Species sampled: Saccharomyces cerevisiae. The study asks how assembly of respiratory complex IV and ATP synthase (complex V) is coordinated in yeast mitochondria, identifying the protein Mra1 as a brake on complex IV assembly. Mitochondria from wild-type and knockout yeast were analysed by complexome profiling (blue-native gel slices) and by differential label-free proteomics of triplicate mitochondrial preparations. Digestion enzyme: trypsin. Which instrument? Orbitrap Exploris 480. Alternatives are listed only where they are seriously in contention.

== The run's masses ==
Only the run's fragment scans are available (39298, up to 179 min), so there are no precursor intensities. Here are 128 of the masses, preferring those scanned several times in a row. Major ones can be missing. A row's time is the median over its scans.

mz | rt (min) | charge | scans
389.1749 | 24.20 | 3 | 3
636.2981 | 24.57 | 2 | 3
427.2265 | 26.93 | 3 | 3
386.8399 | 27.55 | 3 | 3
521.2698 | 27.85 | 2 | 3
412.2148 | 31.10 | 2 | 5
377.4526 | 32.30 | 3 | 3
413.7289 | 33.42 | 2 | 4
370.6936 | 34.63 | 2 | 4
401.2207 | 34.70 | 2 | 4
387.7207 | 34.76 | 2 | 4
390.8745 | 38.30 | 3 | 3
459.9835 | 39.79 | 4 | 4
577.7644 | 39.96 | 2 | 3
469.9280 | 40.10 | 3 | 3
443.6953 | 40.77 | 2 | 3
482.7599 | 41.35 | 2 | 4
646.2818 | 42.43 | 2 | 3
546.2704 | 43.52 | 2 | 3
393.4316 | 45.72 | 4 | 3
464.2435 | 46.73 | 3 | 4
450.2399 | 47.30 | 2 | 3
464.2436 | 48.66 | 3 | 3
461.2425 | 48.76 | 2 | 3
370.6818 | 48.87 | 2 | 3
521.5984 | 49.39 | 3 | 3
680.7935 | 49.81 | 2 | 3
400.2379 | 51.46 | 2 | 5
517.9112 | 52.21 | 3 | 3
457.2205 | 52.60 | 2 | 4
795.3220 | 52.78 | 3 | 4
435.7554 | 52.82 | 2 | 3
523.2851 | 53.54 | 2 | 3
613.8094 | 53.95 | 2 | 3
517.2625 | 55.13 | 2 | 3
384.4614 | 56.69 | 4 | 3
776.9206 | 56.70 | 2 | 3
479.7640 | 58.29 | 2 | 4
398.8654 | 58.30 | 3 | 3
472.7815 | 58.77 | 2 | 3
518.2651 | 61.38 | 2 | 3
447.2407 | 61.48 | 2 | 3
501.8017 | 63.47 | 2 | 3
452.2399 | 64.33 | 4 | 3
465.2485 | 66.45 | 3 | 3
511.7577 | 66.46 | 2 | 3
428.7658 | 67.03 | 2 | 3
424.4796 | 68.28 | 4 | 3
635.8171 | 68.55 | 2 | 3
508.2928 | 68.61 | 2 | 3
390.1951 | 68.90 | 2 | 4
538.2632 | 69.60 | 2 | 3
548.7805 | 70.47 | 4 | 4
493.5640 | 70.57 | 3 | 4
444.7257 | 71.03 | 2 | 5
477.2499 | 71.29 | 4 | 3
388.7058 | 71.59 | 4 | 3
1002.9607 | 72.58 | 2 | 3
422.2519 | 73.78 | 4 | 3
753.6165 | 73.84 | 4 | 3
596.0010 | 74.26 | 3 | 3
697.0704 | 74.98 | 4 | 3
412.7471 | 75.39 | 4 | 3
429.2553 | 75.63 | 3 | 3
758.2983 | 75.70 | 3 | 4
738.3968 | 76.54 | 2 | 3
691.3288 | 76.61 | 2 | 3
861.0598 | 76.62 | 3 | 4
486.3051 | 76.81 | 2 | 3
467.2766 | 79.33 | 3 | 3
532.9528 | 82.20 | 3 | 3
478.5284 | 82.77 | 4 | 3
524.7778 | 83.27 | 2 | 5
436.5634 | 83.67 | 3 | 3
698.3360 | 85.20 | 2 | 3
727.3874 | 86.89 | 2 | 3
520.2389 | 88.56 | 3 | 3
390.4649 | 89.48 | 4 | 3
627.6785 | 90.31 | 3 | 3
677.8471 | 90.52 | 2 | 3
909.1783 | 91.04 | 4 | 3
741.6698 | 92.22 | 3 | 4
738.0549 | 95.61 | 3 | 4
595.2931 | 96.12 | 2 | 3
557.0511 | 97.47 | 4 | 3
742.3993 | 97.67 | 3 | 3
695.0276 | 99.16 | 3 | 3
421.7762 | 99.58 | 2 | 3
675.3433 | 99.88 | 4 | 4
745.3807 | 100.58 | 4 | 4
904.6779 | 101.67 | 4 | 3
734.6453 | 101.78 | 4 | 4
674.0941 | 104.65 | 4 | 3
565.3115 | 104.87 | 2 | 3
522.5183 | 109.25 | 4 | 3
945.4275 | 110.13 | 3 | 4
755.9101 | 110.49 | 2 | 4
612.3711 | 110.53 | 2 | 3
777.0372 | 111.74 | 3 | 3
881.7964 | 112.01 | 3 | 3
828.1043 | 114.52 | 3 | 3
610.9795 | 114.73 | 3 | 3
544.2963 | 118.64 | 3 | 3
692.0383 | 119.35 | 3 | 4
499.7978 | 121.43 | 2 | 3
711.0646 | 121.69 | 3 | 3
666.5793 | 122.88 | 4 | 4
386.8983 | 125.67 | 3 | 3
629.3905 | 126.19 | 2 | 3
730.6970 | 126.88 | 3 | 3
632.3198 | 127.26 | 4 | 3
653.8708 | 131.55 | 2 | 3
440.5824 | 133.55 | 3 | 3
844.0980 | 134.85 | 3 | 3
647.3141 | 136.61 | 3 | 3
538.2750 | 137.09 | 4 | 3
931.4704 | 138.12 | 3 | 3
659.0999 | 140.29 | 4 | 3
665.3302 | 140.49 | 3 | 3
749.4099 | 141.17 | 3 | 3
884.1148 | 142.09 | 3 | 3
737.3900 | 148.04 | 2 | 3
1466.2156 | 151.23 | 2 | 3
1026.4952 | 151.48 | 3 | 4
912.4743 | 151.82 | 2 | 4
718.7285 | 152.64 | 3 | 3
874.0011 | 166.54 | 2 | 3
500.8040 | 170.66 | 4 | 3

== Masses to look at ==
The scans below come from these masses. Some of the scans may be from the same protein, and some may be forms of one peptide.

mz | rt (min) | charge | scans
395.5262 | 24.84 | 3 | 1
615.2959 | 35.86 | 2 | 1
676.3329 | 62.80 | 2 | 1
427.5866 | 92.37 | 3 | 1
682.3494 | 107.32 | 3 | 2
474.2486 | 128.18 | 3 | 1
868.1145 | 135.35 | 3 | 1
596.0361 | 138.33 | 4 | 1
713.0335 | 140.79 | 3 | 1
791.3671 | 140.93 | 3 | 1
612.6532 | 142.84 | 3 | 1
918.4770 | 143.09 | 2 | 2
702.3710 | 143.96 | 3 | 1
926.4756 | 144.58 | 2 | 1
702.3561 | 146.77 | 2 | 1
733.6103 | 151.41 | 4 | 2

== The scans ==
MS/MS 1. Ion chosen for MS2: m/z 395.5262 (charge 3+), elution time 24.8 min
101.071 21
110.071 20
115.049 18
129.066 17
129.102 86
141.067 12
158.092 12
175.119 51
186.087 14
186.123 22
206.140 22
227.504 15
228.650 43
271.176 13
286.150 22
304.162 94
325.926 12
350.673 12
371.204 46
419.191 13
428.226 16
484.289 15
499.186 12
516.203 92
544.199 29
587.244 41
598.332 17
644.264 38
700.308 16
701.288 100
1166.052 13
Explained peaks:
y1 +R	175.119
y2 +E	304.162
y3 +D	419.191
y4 +N(-nh3)	516.203
y5 +A	587.244
y6 +G	644.264
y7 +G	701.288
b2 +GK	186.123
b5 +GGA	371.204
b6 +L	484.289
b8 +GG	598.332
y1-NH3	158.092
y2-H2O	286.150
internal-GA-CO	101.071
internal-GG	115.049
internal-GA	129.066
internal-GGA	186.087
Likeliest peptide: GKGGALGGAN(-nh3)DER, 75%
Protein: Mitochondrial inner membrane m-AAA protease component YTA10 (AFG3, P39925), if the peptide is right

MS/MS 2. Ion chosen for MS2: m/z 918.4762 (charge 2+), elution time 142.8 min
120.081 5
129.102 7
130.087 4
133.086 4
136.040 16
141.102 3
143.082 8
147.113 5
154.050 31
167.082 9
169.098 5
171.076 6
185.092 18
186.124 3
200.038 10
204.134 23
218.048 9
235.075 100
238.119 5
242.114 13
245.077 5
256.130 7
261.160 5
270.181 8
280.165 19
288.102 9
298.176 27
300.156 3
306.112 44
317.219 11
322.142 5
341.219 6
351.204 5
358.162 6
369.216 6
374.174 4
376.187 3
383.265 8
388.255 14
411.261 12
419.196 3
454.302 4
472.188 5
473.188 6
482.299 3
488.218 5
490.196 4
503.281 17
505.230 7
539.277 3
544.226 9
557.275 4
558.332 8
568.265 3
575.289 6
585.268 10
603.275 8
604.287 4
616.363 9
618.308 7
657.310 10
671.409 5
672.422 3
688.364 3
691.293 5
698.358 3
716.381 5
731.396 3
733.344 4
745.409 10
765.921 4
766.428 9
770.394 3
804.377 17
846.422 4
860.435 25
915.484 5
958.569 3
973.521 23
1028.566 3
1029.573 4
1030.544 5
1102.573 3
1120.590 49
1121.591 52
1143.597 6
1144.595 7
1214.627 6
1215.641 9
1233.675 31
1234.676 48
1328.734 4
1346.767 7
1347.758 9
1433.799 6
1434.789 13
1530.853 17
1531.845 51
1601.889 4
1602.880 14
Explained peaks:
y1 +K	147.113
y2 +G	204.134
y3 +I	317.219
y4 +A	388.255
y5 +D	503.281
y6 +I	616.363
y7 +E	745.409
y8 +D	860.435
y9 +I	973.521
y10 +F	1120.590
y11 +I	1233.675
y12 +I	1346.767
y13 +S	1433.799
y14 +P	1530.853
y14 2+	765.921
y15 +A	1601.889
b2 +SM(ox)	235.075
b3 +A	306.112
b5 +PS	490.196
b6 +I	603.275
y1-H2O	129.102
y1-NH3	130.087
y2-H2O	186.124
y10-H2O	1102.573
y12-H2O	1328.734
b2-CH4SO	171.076
b3-CH4SO	242.114
b3-H2O	288.102
b5-H2O	472.188
b6-H2O	585.268
b7-H2O	698.358
a6	575.289
internal-AP-CO	141.102
internal-PS-H2O	167.082
internal-AP	169.098
internal-PS	185.092
internal-APS-H2O	238.119
internal-DE	245.077
internal-APS	256.130
internal-IF	261.160
internal-PSI-H2O	280.165
internal-PSI	298.176
internal-IDA	300.156
internal-IDE	358.162
internal-APSI	369.216
internal-FID	376.187
internal-PSII	411.261
internal-DEID	473.188
internal-FIDE	505.230
internal-PSIIF	558.332
internal-PSIIFI	671.409
imm(F)	120.081
y10 13C	1121.591
Likeliest peptide: SM(ox)APSIIFIDEIDAIGK, 99%
Protein: Mitochondrial inner membrane m-AAA protease component YTA10 (AFG3, P39925)

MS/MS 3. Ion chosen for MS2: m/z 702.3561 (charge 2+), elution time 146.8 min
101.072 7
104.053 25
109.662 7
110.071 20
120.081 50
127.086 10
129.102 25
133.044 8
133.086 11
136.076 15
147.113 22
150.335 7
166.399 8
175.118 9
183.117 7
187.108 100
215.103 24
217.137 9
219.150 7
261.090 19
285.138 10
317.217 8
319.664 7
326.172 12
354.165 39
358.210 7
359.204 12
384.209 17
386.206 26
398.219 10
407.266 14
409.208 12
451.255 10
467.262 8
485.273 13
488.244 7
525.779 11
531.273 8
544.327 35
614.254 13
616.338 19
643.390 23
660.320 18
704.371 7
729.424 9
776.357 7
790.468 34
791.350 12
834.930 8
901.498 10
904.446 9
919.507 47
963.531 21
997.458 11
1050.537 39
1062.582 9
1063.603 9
Explained peaks:
y1 +K	147.113
y3 +FL	407.266
y4 +H	544.327
y5 +V	643.390
y6 +F	790.468
y7 +E	919.507
y8 +M	1050.537
y8 2+	525.779
b3 +(pyro)-QEI	354.165
b5 +ME	614.254
b8 +FVH	997.458
y1-H2O	129.102
y7-H2O	901.498
y7-H2O 2+	451.255
a3	326.172
internal-ME	261.090
internal-HF	285.138
internal-HFL	398.219
internal-FVHF	531.273
imm(Q)	101.072
imm(M)	104.053
imm(H)	110.071
imm(F)	120.081
Likeliest peptide: (pyro)-QEIMEFVHFLK, 99%
Protein: Mitochondrial inner membrane m-AAA protease component YTA10 (AFG3, P39925)

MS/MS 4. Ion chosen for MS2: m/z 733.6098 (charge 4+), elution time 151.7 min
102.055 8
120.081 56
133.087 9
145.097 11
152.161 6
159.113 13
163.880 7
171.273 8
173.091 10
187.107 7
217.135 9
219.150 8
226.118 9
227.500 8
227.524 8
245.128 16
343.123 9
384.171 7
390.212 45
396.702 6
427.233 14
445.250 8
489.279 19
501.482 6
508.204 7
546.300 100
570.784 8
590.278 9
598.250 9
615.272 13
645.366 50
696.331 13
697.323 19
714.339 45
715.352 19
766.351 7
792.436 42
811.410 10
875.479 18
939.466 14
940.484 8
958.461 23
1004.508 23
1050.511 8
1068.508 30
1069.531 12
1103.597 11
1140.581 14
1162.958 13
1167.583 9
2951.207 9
Explained peaks:
y4	390.212
y5 +V	489.279
y6 +G	546.300
y7 +V	645.366
y8 +F	792.436
y9 +M(ox)	939.466
y10 +E	1068.508
y11 +V	1167.583
b2 +AT	173.091
b7	615.272
b8 +V	714.339
b10 +PF	958.461
y2-NH3	245.128
y10-CH4SO	1004.508
y10-H2O	1050.511
b3-H2O	226.118
b7-NH3	598.250
b8-H2O	696.331
b8-NH3	697.323
b12-H2O	1140.581
a2	145.097
internal-SV-CO	159.113
internal-SV	187.107
imm(E)	102.055
imm(F)	120.081
Likeliest peptide: ATAGEANVPFLSVSGSEFVEM(ox)FVGVGASR, 90%
Protein: Mitochondrial inner membrane m-AAA protease component YTA10 (AFG3, P39925)

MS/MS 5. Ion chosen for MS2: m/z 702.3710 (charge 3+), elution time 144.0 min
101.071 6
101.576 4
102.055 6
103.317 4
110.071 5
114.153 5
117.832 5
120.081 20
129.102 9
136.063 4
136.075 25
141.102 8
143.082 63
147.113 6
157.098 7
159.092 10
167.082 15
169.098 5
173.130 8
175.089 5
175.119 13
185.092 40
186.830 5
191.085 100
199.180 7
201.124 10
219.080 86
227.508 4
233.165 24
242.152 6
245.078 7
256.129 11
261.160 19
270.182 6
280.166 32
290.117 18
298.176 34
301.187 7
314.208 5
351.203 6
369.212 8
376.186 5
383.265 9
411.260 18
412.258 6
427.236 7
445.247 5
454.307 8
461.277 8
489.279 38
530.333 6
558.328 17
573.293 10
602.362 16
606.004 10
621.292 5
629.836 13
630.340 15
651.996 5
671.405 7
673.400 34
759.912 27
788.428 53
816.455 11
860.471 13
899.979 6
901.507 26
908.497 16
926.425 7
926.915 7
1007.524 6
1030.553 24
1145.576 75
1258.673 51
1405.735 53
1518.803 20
Explained peaks:
y1 +R	175.119
y4 +GKE	489.279
y5 +I	602.362
y6 +A	673.400
y7 +D	788.428
y8 +I	901.507
y9 +E	1030.553
y10 +D	1145.576
y10 2+	573.293
y11 +I	1258.673
y11 2+	629.836
y12 +F	1405.735
y13 2+ +I	759.912
y14 2+ +I	816.455
y16 2+ +PS	908.497
y16 3+	606.004
b2 +SM	219.080
b3 +A	290.117
y16-NH3 2+	899.979
a2	191.085
internal-AP-CO	141.102
internal-PS-CO	157.098
internal-PS-H2O	167.082
internal-AP	169.098
internal-SI-CO	173.130
internal-PS	185.092
internal-SI	201.124
internal-IF-CO	233.165
internal-AIG	242.152
internal-DE	245.078
internal-APS	256.129
internal-IF	261.160
internal-PSI-H2O	280.166
internal-PSI	298.176
internal-SII	314.208
internal-APSI	369.212
internal-FID	376.186
internal-PSII	411.260
internal-SIIF	461.277
internal-PSIIF	558.328
imm(E)	102.055
imm(F)	120.081
y11 2+ 13C	630.340
Likeliest peptide: SMAPSIIFIDEIDAIGKER, 99%
Protein: Mitochondrial inner membrane m-AAA protease component YTA10 (AFG3, P39925)

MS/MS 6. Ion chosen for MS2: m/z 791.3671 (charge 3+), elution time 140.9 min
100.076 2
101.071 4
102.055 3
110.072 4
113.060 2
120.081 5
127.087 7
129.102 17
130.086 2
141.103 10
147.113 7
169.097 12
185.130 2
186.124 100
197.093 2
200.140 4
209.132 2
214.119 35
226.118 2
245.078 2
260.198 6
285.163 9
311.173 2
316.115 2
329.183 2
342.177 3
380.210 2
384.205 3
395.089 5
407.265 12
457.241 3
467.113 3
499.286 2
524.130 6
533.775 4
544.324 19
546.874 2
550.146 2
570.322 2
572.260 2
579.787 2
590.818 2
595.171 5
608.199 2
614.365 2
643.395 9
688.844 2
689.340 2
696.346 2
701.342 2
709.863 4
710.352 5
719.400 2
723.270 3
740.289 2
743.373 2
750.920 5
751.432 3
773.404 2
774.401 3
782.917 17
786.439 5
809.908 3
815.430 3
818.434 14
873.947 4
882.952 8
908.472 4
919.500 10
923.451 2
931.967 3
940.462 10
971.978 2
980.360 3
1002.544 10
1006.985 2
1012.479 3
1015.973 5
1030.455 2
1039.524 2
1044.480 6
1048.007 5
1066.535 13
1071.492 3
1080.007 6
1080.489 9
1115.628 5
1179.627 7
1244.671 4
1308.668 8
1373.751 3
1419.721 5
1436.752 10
Compared with scan 3, this peptide measures about 968.38 Da heavier. The peaks in common include that scan's y1, y3, y4, y5 and y7.
Explained peaks:
y1 +K	147.113
y2 +L	260.198
y3 +F	407.265
y4 +H	544.324
y5 +V	643.395
y7 +EF	919.500
y8 +M(ox)	1066.535
y8 2+	533.775
y9 +I	1179.627
y10 +E	1308.668
y11 +Q	1436.752
y12 2+ +K	782.917
y13 2+ +A	818.434
y14 2+ +E	882.952
y15 2+ +D	940.462
y16 2+ +C(triox)	1015.973
y17 2+ +G	1044.480
y18 2+ +A	1080.007
b2 +NV	214.119
b4 +AG	342.177
b6 +C(triox)D	608.199
y1-H2O	129.102
y1-NH3	130.086
y8-CH4SO	1002.544
y9-CH4SO	1115.628
y10-CH4SO	1244.671
y11-NH3	1419.721
y11-H2O 2+	709.863
y11-NH3 2+	710.352
y12-CH4SO 2+	750.920
y12-NH3 2+	774.401
y13-CH4SO 2+	786.439
y13-NH3 2+	809.908
y14-H2O 2+	873.947
y15-CH4SO 2+	908.472
y15-NH3 2+	931.967
y17-CH4SO 2+	1012.479
y18-NH3 2+	1071.492
b2-NH3	197.093
a2	186.124
internal-AK	200.140
internal-DE	245.078
internal-EAK-H2O	311.173
internal-DEA	316.115
internal-EAK	329.183
internal-FVH	384.205
internal-AGC(triox)D	395.089
internal-EAKQ	457.241
internal-KQEI	499.286
imm(Q)	101.071
imm(E)	102.055
imm(H)	110.072
imm(F)	120.081
Likeliest peptide: NVAGC(triox)DEAKQEIM(ox)EFVHFLK, 90%
Protein: Mitochondrial inner membrane m-AAA protease component YTA10 (AFG3, P39925)

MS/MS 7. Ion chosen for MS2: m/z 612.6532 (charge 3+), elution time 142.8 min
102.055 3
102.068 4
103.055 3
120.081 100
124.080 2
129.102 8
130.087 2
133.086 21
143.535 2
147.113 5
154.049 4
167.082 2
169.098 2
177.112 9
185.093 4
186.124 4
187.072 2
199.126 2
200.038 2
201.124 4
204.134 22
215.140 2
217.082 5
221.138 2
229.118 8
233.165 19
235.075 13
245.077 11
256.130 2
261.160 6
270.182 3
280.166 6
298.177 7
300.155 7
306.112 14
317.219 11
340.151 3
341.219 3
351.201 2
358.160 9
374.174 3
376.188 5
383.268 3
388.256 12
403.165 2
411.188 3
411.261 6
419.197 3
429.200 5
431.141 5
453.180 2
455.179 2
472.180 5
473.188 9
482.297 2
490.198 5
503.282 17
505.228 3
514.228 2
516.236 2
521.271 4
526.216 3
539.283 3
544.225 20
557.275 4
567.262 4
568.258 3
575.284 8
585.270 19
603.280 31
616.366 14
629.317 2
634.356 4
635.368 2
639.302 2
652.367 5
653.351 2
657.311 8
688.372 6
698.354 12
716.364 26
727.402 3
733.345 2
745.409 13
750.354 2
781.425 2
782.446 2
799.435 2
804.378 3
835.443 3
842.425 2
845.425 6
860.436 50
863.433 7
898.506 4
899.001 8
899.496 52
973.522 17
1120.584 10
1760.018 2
The same neutral mass as scan 2, in a different charge state and at about the same time. The peaks in common include scan 2's y3, y4, y5, y6, y7, y8, y9 and y10.
Explained peaks:
y1 +K	147.113
y2 +G	204.134
y3 +I	317.219
y4 +A	388.256
y5 +D	503.282
y6 +I	616.366
y7 +E	745.409
y8 +D	860.436
y9 +I	973.522
y10 +F	1120.584
b2 +SM(ox)	235.075
b3 +A	306.112
b4 +P	403.165
b5 +S	490.198
b6 +I	603.280
b7 +I	716.364
b8 +F	863.433
y1-H2O	129.102
y1-NH3	130.087
y2-H2O	186.124
y7-H2O	727.402
y8-H2O	842.425
b6-CH4SO	539.283
b6-H2O	585.270
b7-CH4SO	652.367
b7-H2O	698.354
b8-CH4SO	799.435
b8-H2O	845.425
a6	575.284
a7	688.372
a8	835.443
internal-PS-H2O	167.082
internal-AP	169.098
internal-PS	185.093
internal-DA	187.072
internal-SI	201.124
internal-DE-CO	217.082
internal-ID	229.118
internal-IF-CO	233.165
internal-DE	245.077
internal-APS	256.130
internal-IF	261.160
internal-PSI-H2O	280.166
internal-PSI	298.177
internal-IDA	300.155
internal-IDE-H2O	340.151
internal-IDE	358.160
internal-FID	376.188
internal-PSII	411.261
internal-EIDA	429.200
internal-DEID	473.188
internal-FIDE	505.228
imm(E)	102.055
imm(F)	120.081
Likeliest peptide: SM(ox)APSIIFIDEIDAIGK, 99%
Protein: Mitochondrial inner membrane m-AAA protease component YTA10 (AFG3, P39925)

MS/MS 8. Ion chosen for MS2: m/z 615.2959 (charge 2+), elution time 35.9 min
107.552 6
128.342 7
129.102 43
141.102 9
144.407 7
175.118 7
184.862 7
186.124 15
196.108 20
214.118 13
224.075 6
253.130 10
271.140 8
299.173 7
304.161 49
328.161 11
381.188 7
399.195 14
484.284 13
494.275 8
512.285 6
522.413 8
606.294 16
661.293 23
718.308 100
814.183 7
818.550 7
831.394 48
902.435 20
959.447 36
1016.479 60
Explained peaks:
y1 +R	175.118
y2 +E	304.161
y6	661.293
y7 +G	718.308
y8 +L	831.394
y9 +A	902.435
y10 +G	959.447
y11 +G	1016.479
b2 +(fo)-GK	214.118
b3 +G	271.140
b4 +G	328.161
b5 +A	399.195
b6 +L	512.285
b2-H2O	196.108
b3-H2O	253.130
b5-H2O	381.188
b6-H2O	494.275
a2	186.124
a6	484.284
p-H2O 2+	606.294
internal-GGAL	299.173
Likeliest peptide: (fo)-GKGGALGGANDER, 65%; GK(fo)GGALGGANDER, 25%
Positional isomers that this scan does not fully resolve.
Protein: Mitochondrial inner membrane m-AAA protease component YTA10 (AFG3, P39925)

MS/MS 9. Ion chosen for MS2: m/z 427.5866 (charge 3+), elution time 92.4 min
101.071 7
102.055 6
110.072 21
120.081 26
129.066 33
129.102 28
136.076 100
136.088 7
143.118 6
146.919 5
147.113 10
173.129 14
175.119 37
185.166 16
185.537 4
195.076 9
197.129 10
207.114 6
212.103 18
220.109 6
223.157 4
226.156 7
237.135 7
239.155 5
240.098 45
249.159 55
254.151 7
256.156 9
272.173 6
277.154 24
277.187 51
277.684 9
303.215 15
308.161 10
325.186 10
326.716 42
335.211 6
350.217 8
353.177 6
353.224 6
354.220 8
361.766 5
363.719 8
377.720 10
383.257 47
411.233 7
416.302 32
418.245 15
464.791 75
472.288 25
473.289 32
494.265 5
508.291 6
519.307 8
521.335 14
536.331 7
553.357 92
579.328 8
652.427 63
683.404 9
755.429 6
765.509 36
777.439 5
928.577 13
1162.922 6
Explained peaks:
y1 +R	175.119
y2 +K	303.215
y3 +L	416.302
y4 +H	553.357
y4 2+	277.187
y5 +V	652.427
y5 2+	326.716
y6 +L	765.509
y6 2+	383.257
y7 +Y	928.577
y7 2+	464.791
y8 2+ +I	521.335
b2 +(pyro)-QQ	240.098
b3 +I	353.177
y4-NH3	536.331
a2	212.103
a3	325.186
internal-VH	237.135
internal-IY-CO	249.159
internal-IY	277.154
internal-LVH	350.217
imm(Q)	101.071
imm(H)	110.072
imm(Y)	136.076
Likeliest peptide: (pyro)-QQIYLVHLKR, 99%
Protein: Mitochondrial inner membrane m-AAA protease component YTA10 (AFG3, P39925)

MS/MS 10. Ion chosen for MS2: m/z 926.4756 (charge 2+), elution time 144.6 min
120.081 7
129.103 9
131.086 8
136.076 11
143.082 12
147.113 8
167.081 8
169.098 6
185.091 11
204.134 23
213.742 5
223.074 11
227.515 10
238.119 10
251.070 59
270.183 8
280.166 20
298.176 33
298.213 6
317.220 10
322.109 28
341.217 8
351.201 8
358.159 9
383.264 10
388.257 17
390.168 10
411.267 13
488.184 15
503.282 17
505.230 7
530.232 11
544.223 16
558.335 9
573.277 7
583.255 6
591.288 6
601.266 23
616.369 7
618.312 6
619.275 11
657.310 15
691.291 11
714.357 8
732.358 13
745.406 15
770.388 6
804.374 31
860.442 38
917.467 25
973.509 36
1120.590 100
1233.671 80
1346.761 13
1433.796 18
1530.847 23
Relative to scan 2, this peptide measures about 16.00 Da heavier. Recurring here: that scan's y7, y8, y9, y10, y11, y12, y13 and y14. Moved by the same mass: that scan's b2 to 251.070, b3 to 322.109, b6 to 619.275.
Explained peaks:
y1 +K	147.113
y2 +G	204.134
y3 +I	317.220
y4 +A	388.257
y5 +D	503.282
y6 +I	616.369
y7 +E	745.406
y8 +D	860.442
y9 +I	973.509
y10 +F	1120.590
y11 +I	1233.671
y12 +I	1346.761
y13 +S	1433.796
y14 +P	1530.847
b2 +SM(diox)	251.070
b3 +A	322.109
b6 +PSI	619.275
b7 +I	732.358
y1-H2O	129.103
b5-H2O	488.184
b6-H2O	601.266
b7-H2O	714.357
a2	223.074
p-H2O 2+	917.467
internal-PS-H2O	167.081
internal-AP	169.098
internal-PS	185.091
internal-PSI-H2O	280.166
internal-PSI	298.176
internal-IDE	358.159
internal-FIDE	505.230
imm(F)	120.081
Likeliest peptide: SM(diox)APSIIFIDEIDAIGK, 85%
Protein: Mitochondrial inner membrane m-AAA protease component YTA10 (AFG3, P39925)

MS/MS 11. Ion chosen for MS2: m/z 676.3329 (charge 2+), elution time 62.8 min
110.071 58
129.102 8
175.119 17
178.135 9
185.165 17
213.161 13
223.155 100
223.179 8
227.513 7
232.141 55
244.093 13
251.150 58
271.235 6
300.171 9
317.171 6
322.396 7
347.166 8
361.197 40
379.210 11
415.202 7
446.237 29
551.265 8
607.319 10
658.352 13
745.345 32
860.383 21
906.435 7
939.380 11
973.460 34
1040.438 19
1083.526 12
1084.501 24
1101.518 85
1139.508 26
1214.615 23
Explained peaks:
y1 +R	175.119
y2 +G	232.141
y3 +N(deam)	347.166
y4 +V	446.237
y7 +SPD	745.345
y8 +D	860.383
y9 +I	973.460
y10 +Q	1101.518
y10 2+	551.265
y11 +I	1214.615
b2 +HI	251.150
b3 +Q	379.210
b5 +ID	607.319
b8 +SPD	906.435
y10-NH3	1084.501
b3-H2O	361.197
a2	223.155
imm(H)	110.071
Likeliest peptide: HIQIDSPDVN(deam)GR, 99%
Protein: Mitochondrial inner membrane m-AAA protease component YTA10 (AFG3, P39925)

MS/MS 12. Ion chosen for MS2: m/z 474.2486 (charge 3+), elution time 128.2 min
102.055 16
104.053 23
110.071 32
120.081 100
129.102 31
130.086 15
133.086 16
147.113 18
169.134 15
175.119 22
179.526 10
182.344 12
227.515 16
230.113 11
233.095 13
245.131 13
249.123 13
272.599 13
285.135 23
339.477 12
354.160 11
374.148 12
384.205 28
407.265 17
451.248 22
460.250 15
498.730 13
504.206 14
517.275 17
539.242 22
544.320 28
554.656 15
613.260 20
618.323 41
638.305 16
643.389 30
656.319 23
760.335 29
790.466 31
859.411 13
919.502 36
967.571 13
Relative to scan 3, this peptide measures about 17.03 Da heavier. The peaks in common include that scan's y1, y3, y4, y5, y6 and y7.
Explained peaks:
y1 +K	147.113
y3 +FL	407.265
y4 +H	544.320
y5 +V	643.389
y6 +F	790.466
y7 +E	919.502
y7 2+	460.250
y1-H2O	129.102
y1-NH3	130.086
y7-H2O 2+	451.248
b3-NH3	354.160
b5-H2O	613.260
b6-H2O	760.335
b7-H2O	859.411
b8-H2O 2+	498.730
a2	230.113
internal-IM	245.131
internal-HF	285.135
internal-FVH	384.205
imm(E)	102.055
imm(M)	104.053
imm(H)	110.071
imm(F)	120.081
Likeliest peptide: QEIMEFVHFLK, 99%
Protein: Mitochondrial inner membrane m-AAA protease component YTA10 (AFG3, P39925)

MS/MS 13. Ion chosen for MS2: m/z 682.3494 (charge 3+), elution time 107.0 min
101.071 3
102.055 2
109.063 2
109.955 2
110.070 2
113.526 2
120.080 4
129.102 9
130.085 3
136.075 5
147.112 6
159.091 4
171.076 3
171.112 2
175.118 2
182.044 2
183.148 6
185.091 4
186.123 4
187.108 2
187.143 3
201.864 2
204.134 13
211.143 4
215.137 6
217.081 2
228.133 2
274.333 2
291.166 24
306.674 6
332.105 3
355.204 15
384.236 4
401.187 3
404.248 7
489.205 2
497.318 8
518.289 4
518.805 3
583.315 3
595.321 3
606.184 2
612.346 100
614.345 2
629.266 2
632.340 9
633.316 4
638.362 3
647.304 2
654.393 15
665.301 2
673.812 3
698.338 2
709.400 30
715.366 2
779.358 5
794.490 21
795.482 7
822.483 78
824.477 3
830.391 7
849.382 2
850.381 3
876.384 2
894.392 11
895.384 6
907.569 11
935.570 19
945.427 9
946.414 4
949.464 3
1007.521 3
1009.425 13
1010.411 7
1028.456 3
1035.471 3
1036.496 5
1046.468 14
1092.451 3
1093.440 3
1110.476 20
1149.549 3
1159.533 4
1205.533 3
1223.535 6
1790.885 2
Explained peaks:
y1 +K	147.112
y2 +G	204.134
y3 +S	291.166
y4 +L	404.248
y5 +N	518.289
y6 +N	632.340
y7 +M(ox)	779.358
y8 +D	894.392
y9 +D	1009.425
y10 +T	1110.476
y11 +L	1223.535
b3 +RLN	384.236
b4 +L	497.318
b5 +D	612.346
b5 2+	306.674
b6 +P	709.400
b6 2+	355.204
b7 +L	822.483
b8 +L	935.570
b9 2+ +T	518.805
y1-H2O	129.102
y1-NH3	130.085
y2-H2O	186.123
y2-NH3	187.108
y8-H2O	876.384
y9-CH4SO	945.427
y10-CH4SO	1046.468
y10-H2O	1092.451
y10-NH3	1093.440
y11-H2O	1205.533
b5-NH3	595.321
b12-H2O 2+	698.338
a7	794.490
a8	907.569
internal-PL-CO	183.148
internal-LT-CO	187.143
internal-PL	211.143
internal-LT	215.137
internal-TD	217.081
internal-LN	228.133
Likeliest peptide: RLNLDPLLTDDM(ox)NNLSGK, 99%
Protein: Mitochondrial inner membrane m-AAA protease component YTA10 (AFG3, P39925)

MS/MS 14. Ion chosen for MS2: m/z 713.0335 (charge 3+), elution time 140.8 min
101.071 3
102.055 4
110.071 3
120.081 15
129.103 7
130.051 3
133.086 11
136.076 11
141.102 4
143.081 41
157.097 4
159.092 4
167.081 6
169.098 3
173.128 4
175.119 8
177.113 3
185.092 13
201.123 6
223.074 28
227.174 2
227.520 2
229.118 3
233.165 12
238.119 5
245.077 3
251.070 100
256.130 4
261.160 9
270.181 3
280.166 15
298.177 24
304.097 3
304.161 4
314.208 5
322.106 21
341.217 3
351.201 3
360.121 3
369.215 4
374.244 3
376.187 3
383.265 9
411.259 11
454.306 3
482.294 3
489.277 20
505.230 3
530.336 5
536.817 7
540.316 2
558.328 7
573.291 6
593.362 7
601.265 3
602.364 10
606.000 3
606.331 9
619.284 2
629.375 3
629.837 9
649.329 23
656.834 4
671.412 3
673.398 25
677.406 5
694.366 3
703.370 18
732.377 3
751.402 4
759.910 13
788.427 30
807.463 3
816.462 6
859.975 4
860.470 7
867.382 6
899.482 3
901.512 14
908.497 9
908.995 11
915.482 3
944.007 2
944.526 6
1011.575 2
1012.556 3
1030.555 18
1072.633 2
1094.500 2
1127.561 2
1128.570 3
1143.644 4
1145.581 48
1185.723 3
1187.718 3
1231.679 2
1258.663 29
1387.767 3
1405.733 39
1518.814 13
Compared with scan 5, the neutral mass is about 31.99 Da heavier. The peaks in common include scan 5's y10 2+, y11, y11 2+, y12, y13 2+, y14 2+, y16 2+ and y16 3+. Moved by the same mass: scan 5's b2 to 251.070, b3 to 322.106.
Explained peaks:
y1 +R	175.119
y2 +E	304.161
y4 +GK	489.277
y5 +I	602.364
y6 +A	673.398
y7 +D	788.427
y8 +I	901.512
y9 +E	1030.555
y10 +D	1145.581
y10 2+	573.291
y11 +I	1258.663
y11 2+	629.837
y12 +F	1405.733
y12 2+	703.370
y13 +I	1518.814
y13 2+	759.910
y14 2+ +I	816.462
y15 2+ +S	859.975
y16 2+ +P	908.497
y16 3+	606.000
y17 2+ +A	944.007
b2 +SM(diox)	251.070
b3 +A	322.106
b6 +PSI	619.284
y9-H2O	1012.556
y10-H2O	1127.561
y12-H2O 2+	694.366
y13-NH3 2+	751.402
y16-H2O 2+	899.482
b3-H2O	304.097
b6-H2O	601.265
a2	223.074
internal-AP-CO	141.102
internal-PS-CO	157.097
internal-PS-H2O	167.081
internal-AP	169.098
internal-SI-CO	173.128
internal-PS	185.092
internal-SI	201.123
internal-II	227.174
internal-ID	229.118
internal-IF-CO	233.165
internal-APS-H2O	238.119
internal-DE	245.077
internal-APS	256.130
internal-IF	261.160
internal-PSI-H2O	280.166
internal-PSI	298.177
internal-SII	314.208
internal-APSI	369.215
internal-IIF	374.244
internal-FID	376.187
internal-PSII	411.259
internal-FIDE	505.230
internal-PSIIF	558.328
internal-PSIIFI	671.412
imm(E)	102.055
imm(F)	120.081
y15 2+ 13C	860.470
y16 2+ 13C	908.995
y10-H2O 13C	1128.570
Likeliest peptide: SM(diox)APSIIFIDEIDAIGKER, 90%
Protein: Mitochondrial inner membrane m-AAA protease component YTA10 (AFG3, P39925)

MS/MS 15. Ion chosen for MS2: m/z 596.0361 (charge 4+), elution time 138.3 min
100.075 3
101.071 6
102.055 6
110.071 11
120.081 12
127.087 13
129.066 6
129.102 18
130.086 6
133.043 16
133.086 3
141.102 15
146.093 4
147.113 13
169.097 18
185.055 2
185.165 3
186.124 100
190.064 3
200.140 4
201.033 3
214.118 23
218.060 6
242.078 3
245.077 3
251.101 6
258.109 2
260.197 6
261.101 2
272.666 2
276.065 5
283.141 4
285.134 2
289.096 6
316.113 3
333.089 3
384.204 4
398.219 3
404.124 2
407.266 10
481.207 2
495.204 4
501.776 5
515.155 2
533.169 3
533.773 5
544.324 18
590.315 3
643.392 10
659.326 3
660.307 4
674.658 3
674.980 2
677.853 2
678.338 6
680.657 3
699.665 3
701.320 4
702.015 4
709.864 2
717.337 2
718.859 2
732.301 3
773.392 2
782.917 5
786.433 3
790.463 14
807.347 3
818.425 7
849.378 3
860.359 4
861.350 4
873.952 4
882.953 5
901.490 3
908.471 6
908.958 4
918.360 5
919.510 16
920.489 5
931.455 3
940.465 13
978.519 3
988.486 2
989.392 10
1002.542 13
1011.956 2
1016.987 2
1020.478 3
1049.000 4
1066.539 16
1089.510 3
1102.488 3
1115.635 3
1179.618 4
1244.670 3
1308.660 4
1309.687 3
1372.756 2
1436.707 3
Compared with scan 6, this peptide measures about 9.04 Da heavier. Recurring here: that scan's y8, y8 2+, y9, y10, y12 2+, y13 2+, y14 2+ and y15 2+. Shifted by that mass, divided by the ion's charge: scan 6's y16 2+ to 1020.478, y17 2+ to 1049.000.
Explained peaks:
y1 +K	147.113
y2 +L	260.197
y3 +F	407.266
y4 +H	544.324
y4 2+	272.666
y5 +V	643.392
y6 +F	790.463
y7 +E	919.510
y8 +M(ox)	1066.539
y8 2+	533.773
y9 +I	1179.618
y9 2+	590.315
y10 +E	1308.660
y11 2+ +Q	718.859
y12 2+ +K	782.917
y13 2+ +A	818.425
y14 2+ +E	882.953
y15 2+ +D	940.465
y16 2+ +C(cam)	1020.478
y16 3+	680.657
y17 2+ +G	1049.000
y17 3+	699.665
b2 +NV	214.118
y1-H2O	129.102
y1-NH3	130.086
y7-H2O	901.490
y8-CH4SO	1002.542
y8-CH4SO 2+	501.776
y10-CH4SO	1244.670
y11-H2O 2+	709.864
y13-CH4SO 2+	786.433
y14-H2O 2+	873.952
y15-CH4SO 2+	908.471
y15-H2O 2+	931.455
y16-CH4SO 2+	988.486
y17-CH4SO 2+	1016.987
a2	186.124
internal-AG	129.066
internal-GC(cam)-CO	190.064
internal-AK	200.140
internal-GC(cam)	218.060
internal-DE	245.077
internal-QE	258.109
internal-C(cam)D	276.065
internal-HF	285.134
internal-AGC(cam)	289.096
internal-DEA	316.113
internal-GC(cam)D	333.089
internal-FVH	384.204
internal-HFL	398.219
internal-AGC(cam)D	404.124
imm(Q)	101.071
imm(E)	102.055
imm(H)	110.071
imm(F)	120.081
imm(C(cam))	133.043
Likeliest peptide: NVAGC(cam)DEAKQEIM(ox)EFVHFLK, 99%
Protein: Mitochondrial inner membrane m-AAA protease component YTA10 (AFG3, P39925)

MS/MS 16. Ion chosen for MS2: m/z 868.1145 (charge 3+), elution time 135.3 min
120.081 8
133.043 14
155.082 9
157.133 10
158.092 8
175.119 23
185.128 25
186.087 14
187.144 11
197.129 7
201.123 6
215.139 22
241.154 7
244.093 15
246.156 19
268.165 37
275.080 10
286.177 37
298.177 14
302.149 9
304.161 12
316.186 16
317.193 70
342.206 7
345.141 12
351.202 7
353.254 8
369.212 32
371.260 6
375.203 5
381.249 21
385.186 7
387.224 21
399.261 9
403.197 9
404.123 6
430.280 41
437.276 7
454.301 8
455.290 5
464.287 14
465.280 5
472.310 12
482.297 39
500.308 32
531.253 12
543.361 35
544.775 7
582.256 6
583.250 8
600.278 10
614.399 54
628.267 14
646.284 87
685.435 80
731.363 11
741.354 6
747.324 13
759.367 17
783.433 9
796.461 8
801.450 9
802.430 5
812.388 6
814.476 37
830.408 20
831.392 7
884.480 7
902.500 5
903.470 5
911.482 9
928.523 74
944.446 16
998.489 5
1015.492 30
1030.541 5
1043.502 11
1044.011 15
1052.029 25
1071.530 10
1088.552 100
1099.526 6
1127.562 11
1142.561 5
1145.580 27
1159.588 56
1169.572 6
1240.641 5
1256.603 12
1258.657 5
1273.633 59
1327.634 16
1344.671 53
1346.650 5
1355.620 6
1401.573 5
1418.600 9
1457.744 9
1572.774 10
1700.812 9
Explained peaks:
y1 +R	175.119
y2 +A	246.156
y3 +A	317.193
y4 +I	430.280
y5 +L	543.361
y6 +A	614.399
y7 +A	685.435
y8 +E	814.476
y9 +N	928.523
y10 +C(cam)	1088.552
y10 2+	544.775
y11 +A	1159.588
y12 +N	1273.633
y13 +A	1344.671
y14 +I	1457.744
y15 +D	1572.774
y21 2+	1052.029
b2 +LA	185.128
b3 +T	286.177
b4 +L	399.261
b5 +T	500.308
b8 +PGF	801.450
b9 +T	902.500
b12 +GAD	1145.580
b13 +I	1258.657
y1-NH3	158.092
y8-H2O	796.461
y10-NH3	1071.530
y11-NH3	1142.561
y12-NH3	1256.603
y13-NH3	1327.634
y21-NH3 2+	1043.502
b3-H2O	268.165
b4-H2O	381.249
b5-H2O	482.297
b8-H2O	783.433
b9-H2O	884.480
b12-H2O	1127.562
a2	157.133
a5	472.310
internal-PG	155.082
internal-AN	186.087
internal-TL-CO	187.144
internal-TL-H2O	197.129
internal-TL	215.139
internal-NE	244.093
internal-C(cam)N	275.080
internal-TLT-H2O	298.177
internal-PGF	302.149
internal-TLT	316.186
internal-TGAD	345.141
internal-LTPG	369.212
internal-ATLT	387.224
internal-TPGF	403.197
internal-C(cam)NE	404.123
internal-PGFTGA	531.253
imm(F)	120.081
imm(C(cam))	133.043
y21-NH3 2+ 13C	1044.011
Likeliest peptide: LATLTPGFTGADIANAC(cam)NEAALIAAR, 99%
Protein: Mitochondrial inner membrane m-AAA protease component YTA10 (AFG3, P39925)

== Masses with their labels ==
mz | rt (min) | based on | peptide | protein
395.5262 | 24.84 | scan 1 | GKGGALGGAN(-nh3)DER (uncertain) | AFG3, if the peptide is right
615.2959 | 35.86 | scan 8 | (fo)-GKGGALGGANDER (site uncertain) | AFG3
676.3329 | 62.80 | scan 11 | HIQIDSPDVN(deam)GR | AFG3
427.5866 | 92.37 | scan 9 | (pyro)-QQIYLVHLKR | AFG3
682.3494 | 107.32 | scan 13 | RLNLDPLLTDDM(ox)NNLSGK | AFG3
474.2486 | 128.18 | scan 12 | QEIMEFVHFLK | AFG3
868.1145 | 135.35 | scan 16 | LATLTPGFTGADIANAC(cam)NEAALIAAR | AFG3
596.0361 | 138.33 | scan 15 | NVAGC(cam)DEAKQEIM(ox)EFVHFLK | AFG3
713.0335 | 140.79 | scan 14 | SM(diox)APSIIFIDEIDAIGKER | AFG3
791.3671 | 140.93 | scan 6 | NVAGC(triox)DEAKQEIM(ox)EFVHFLK | AFG3
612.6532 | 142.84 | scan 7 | SM(ox)APSIIFIDEIDAIGK | AFG3
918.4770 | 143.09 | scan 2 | SM(ox)APSIIFIDEIDAIGK | AFG3
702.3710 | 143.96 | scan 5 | SMAPSIIFIDEIDAIGKER | AFG3
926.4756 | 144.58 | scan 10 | SM(diox)APSIIFIDEIDAIGK | AFG3
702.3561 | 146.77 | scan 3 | (pyro)-QEIMEFVHFLK | AFG3
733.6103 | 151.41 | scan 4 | ATAGEANVPFLSVSGSEFVEM(ox)FVGVGASR | AFG3

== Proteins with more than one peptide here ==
- Scans 2, 3, 4, 5, 6, 7, 8, 9, 10, 11, 12, 13, 14, 15 and 16: 10 peptides of Mitochondrial inner membrane m-AAA protease component YTA10 (AFG3, P39925). These scans cover residues 289-308, 340-368, 378-409 and 454-518 of its 761 residues. Scan 1 may belong here too.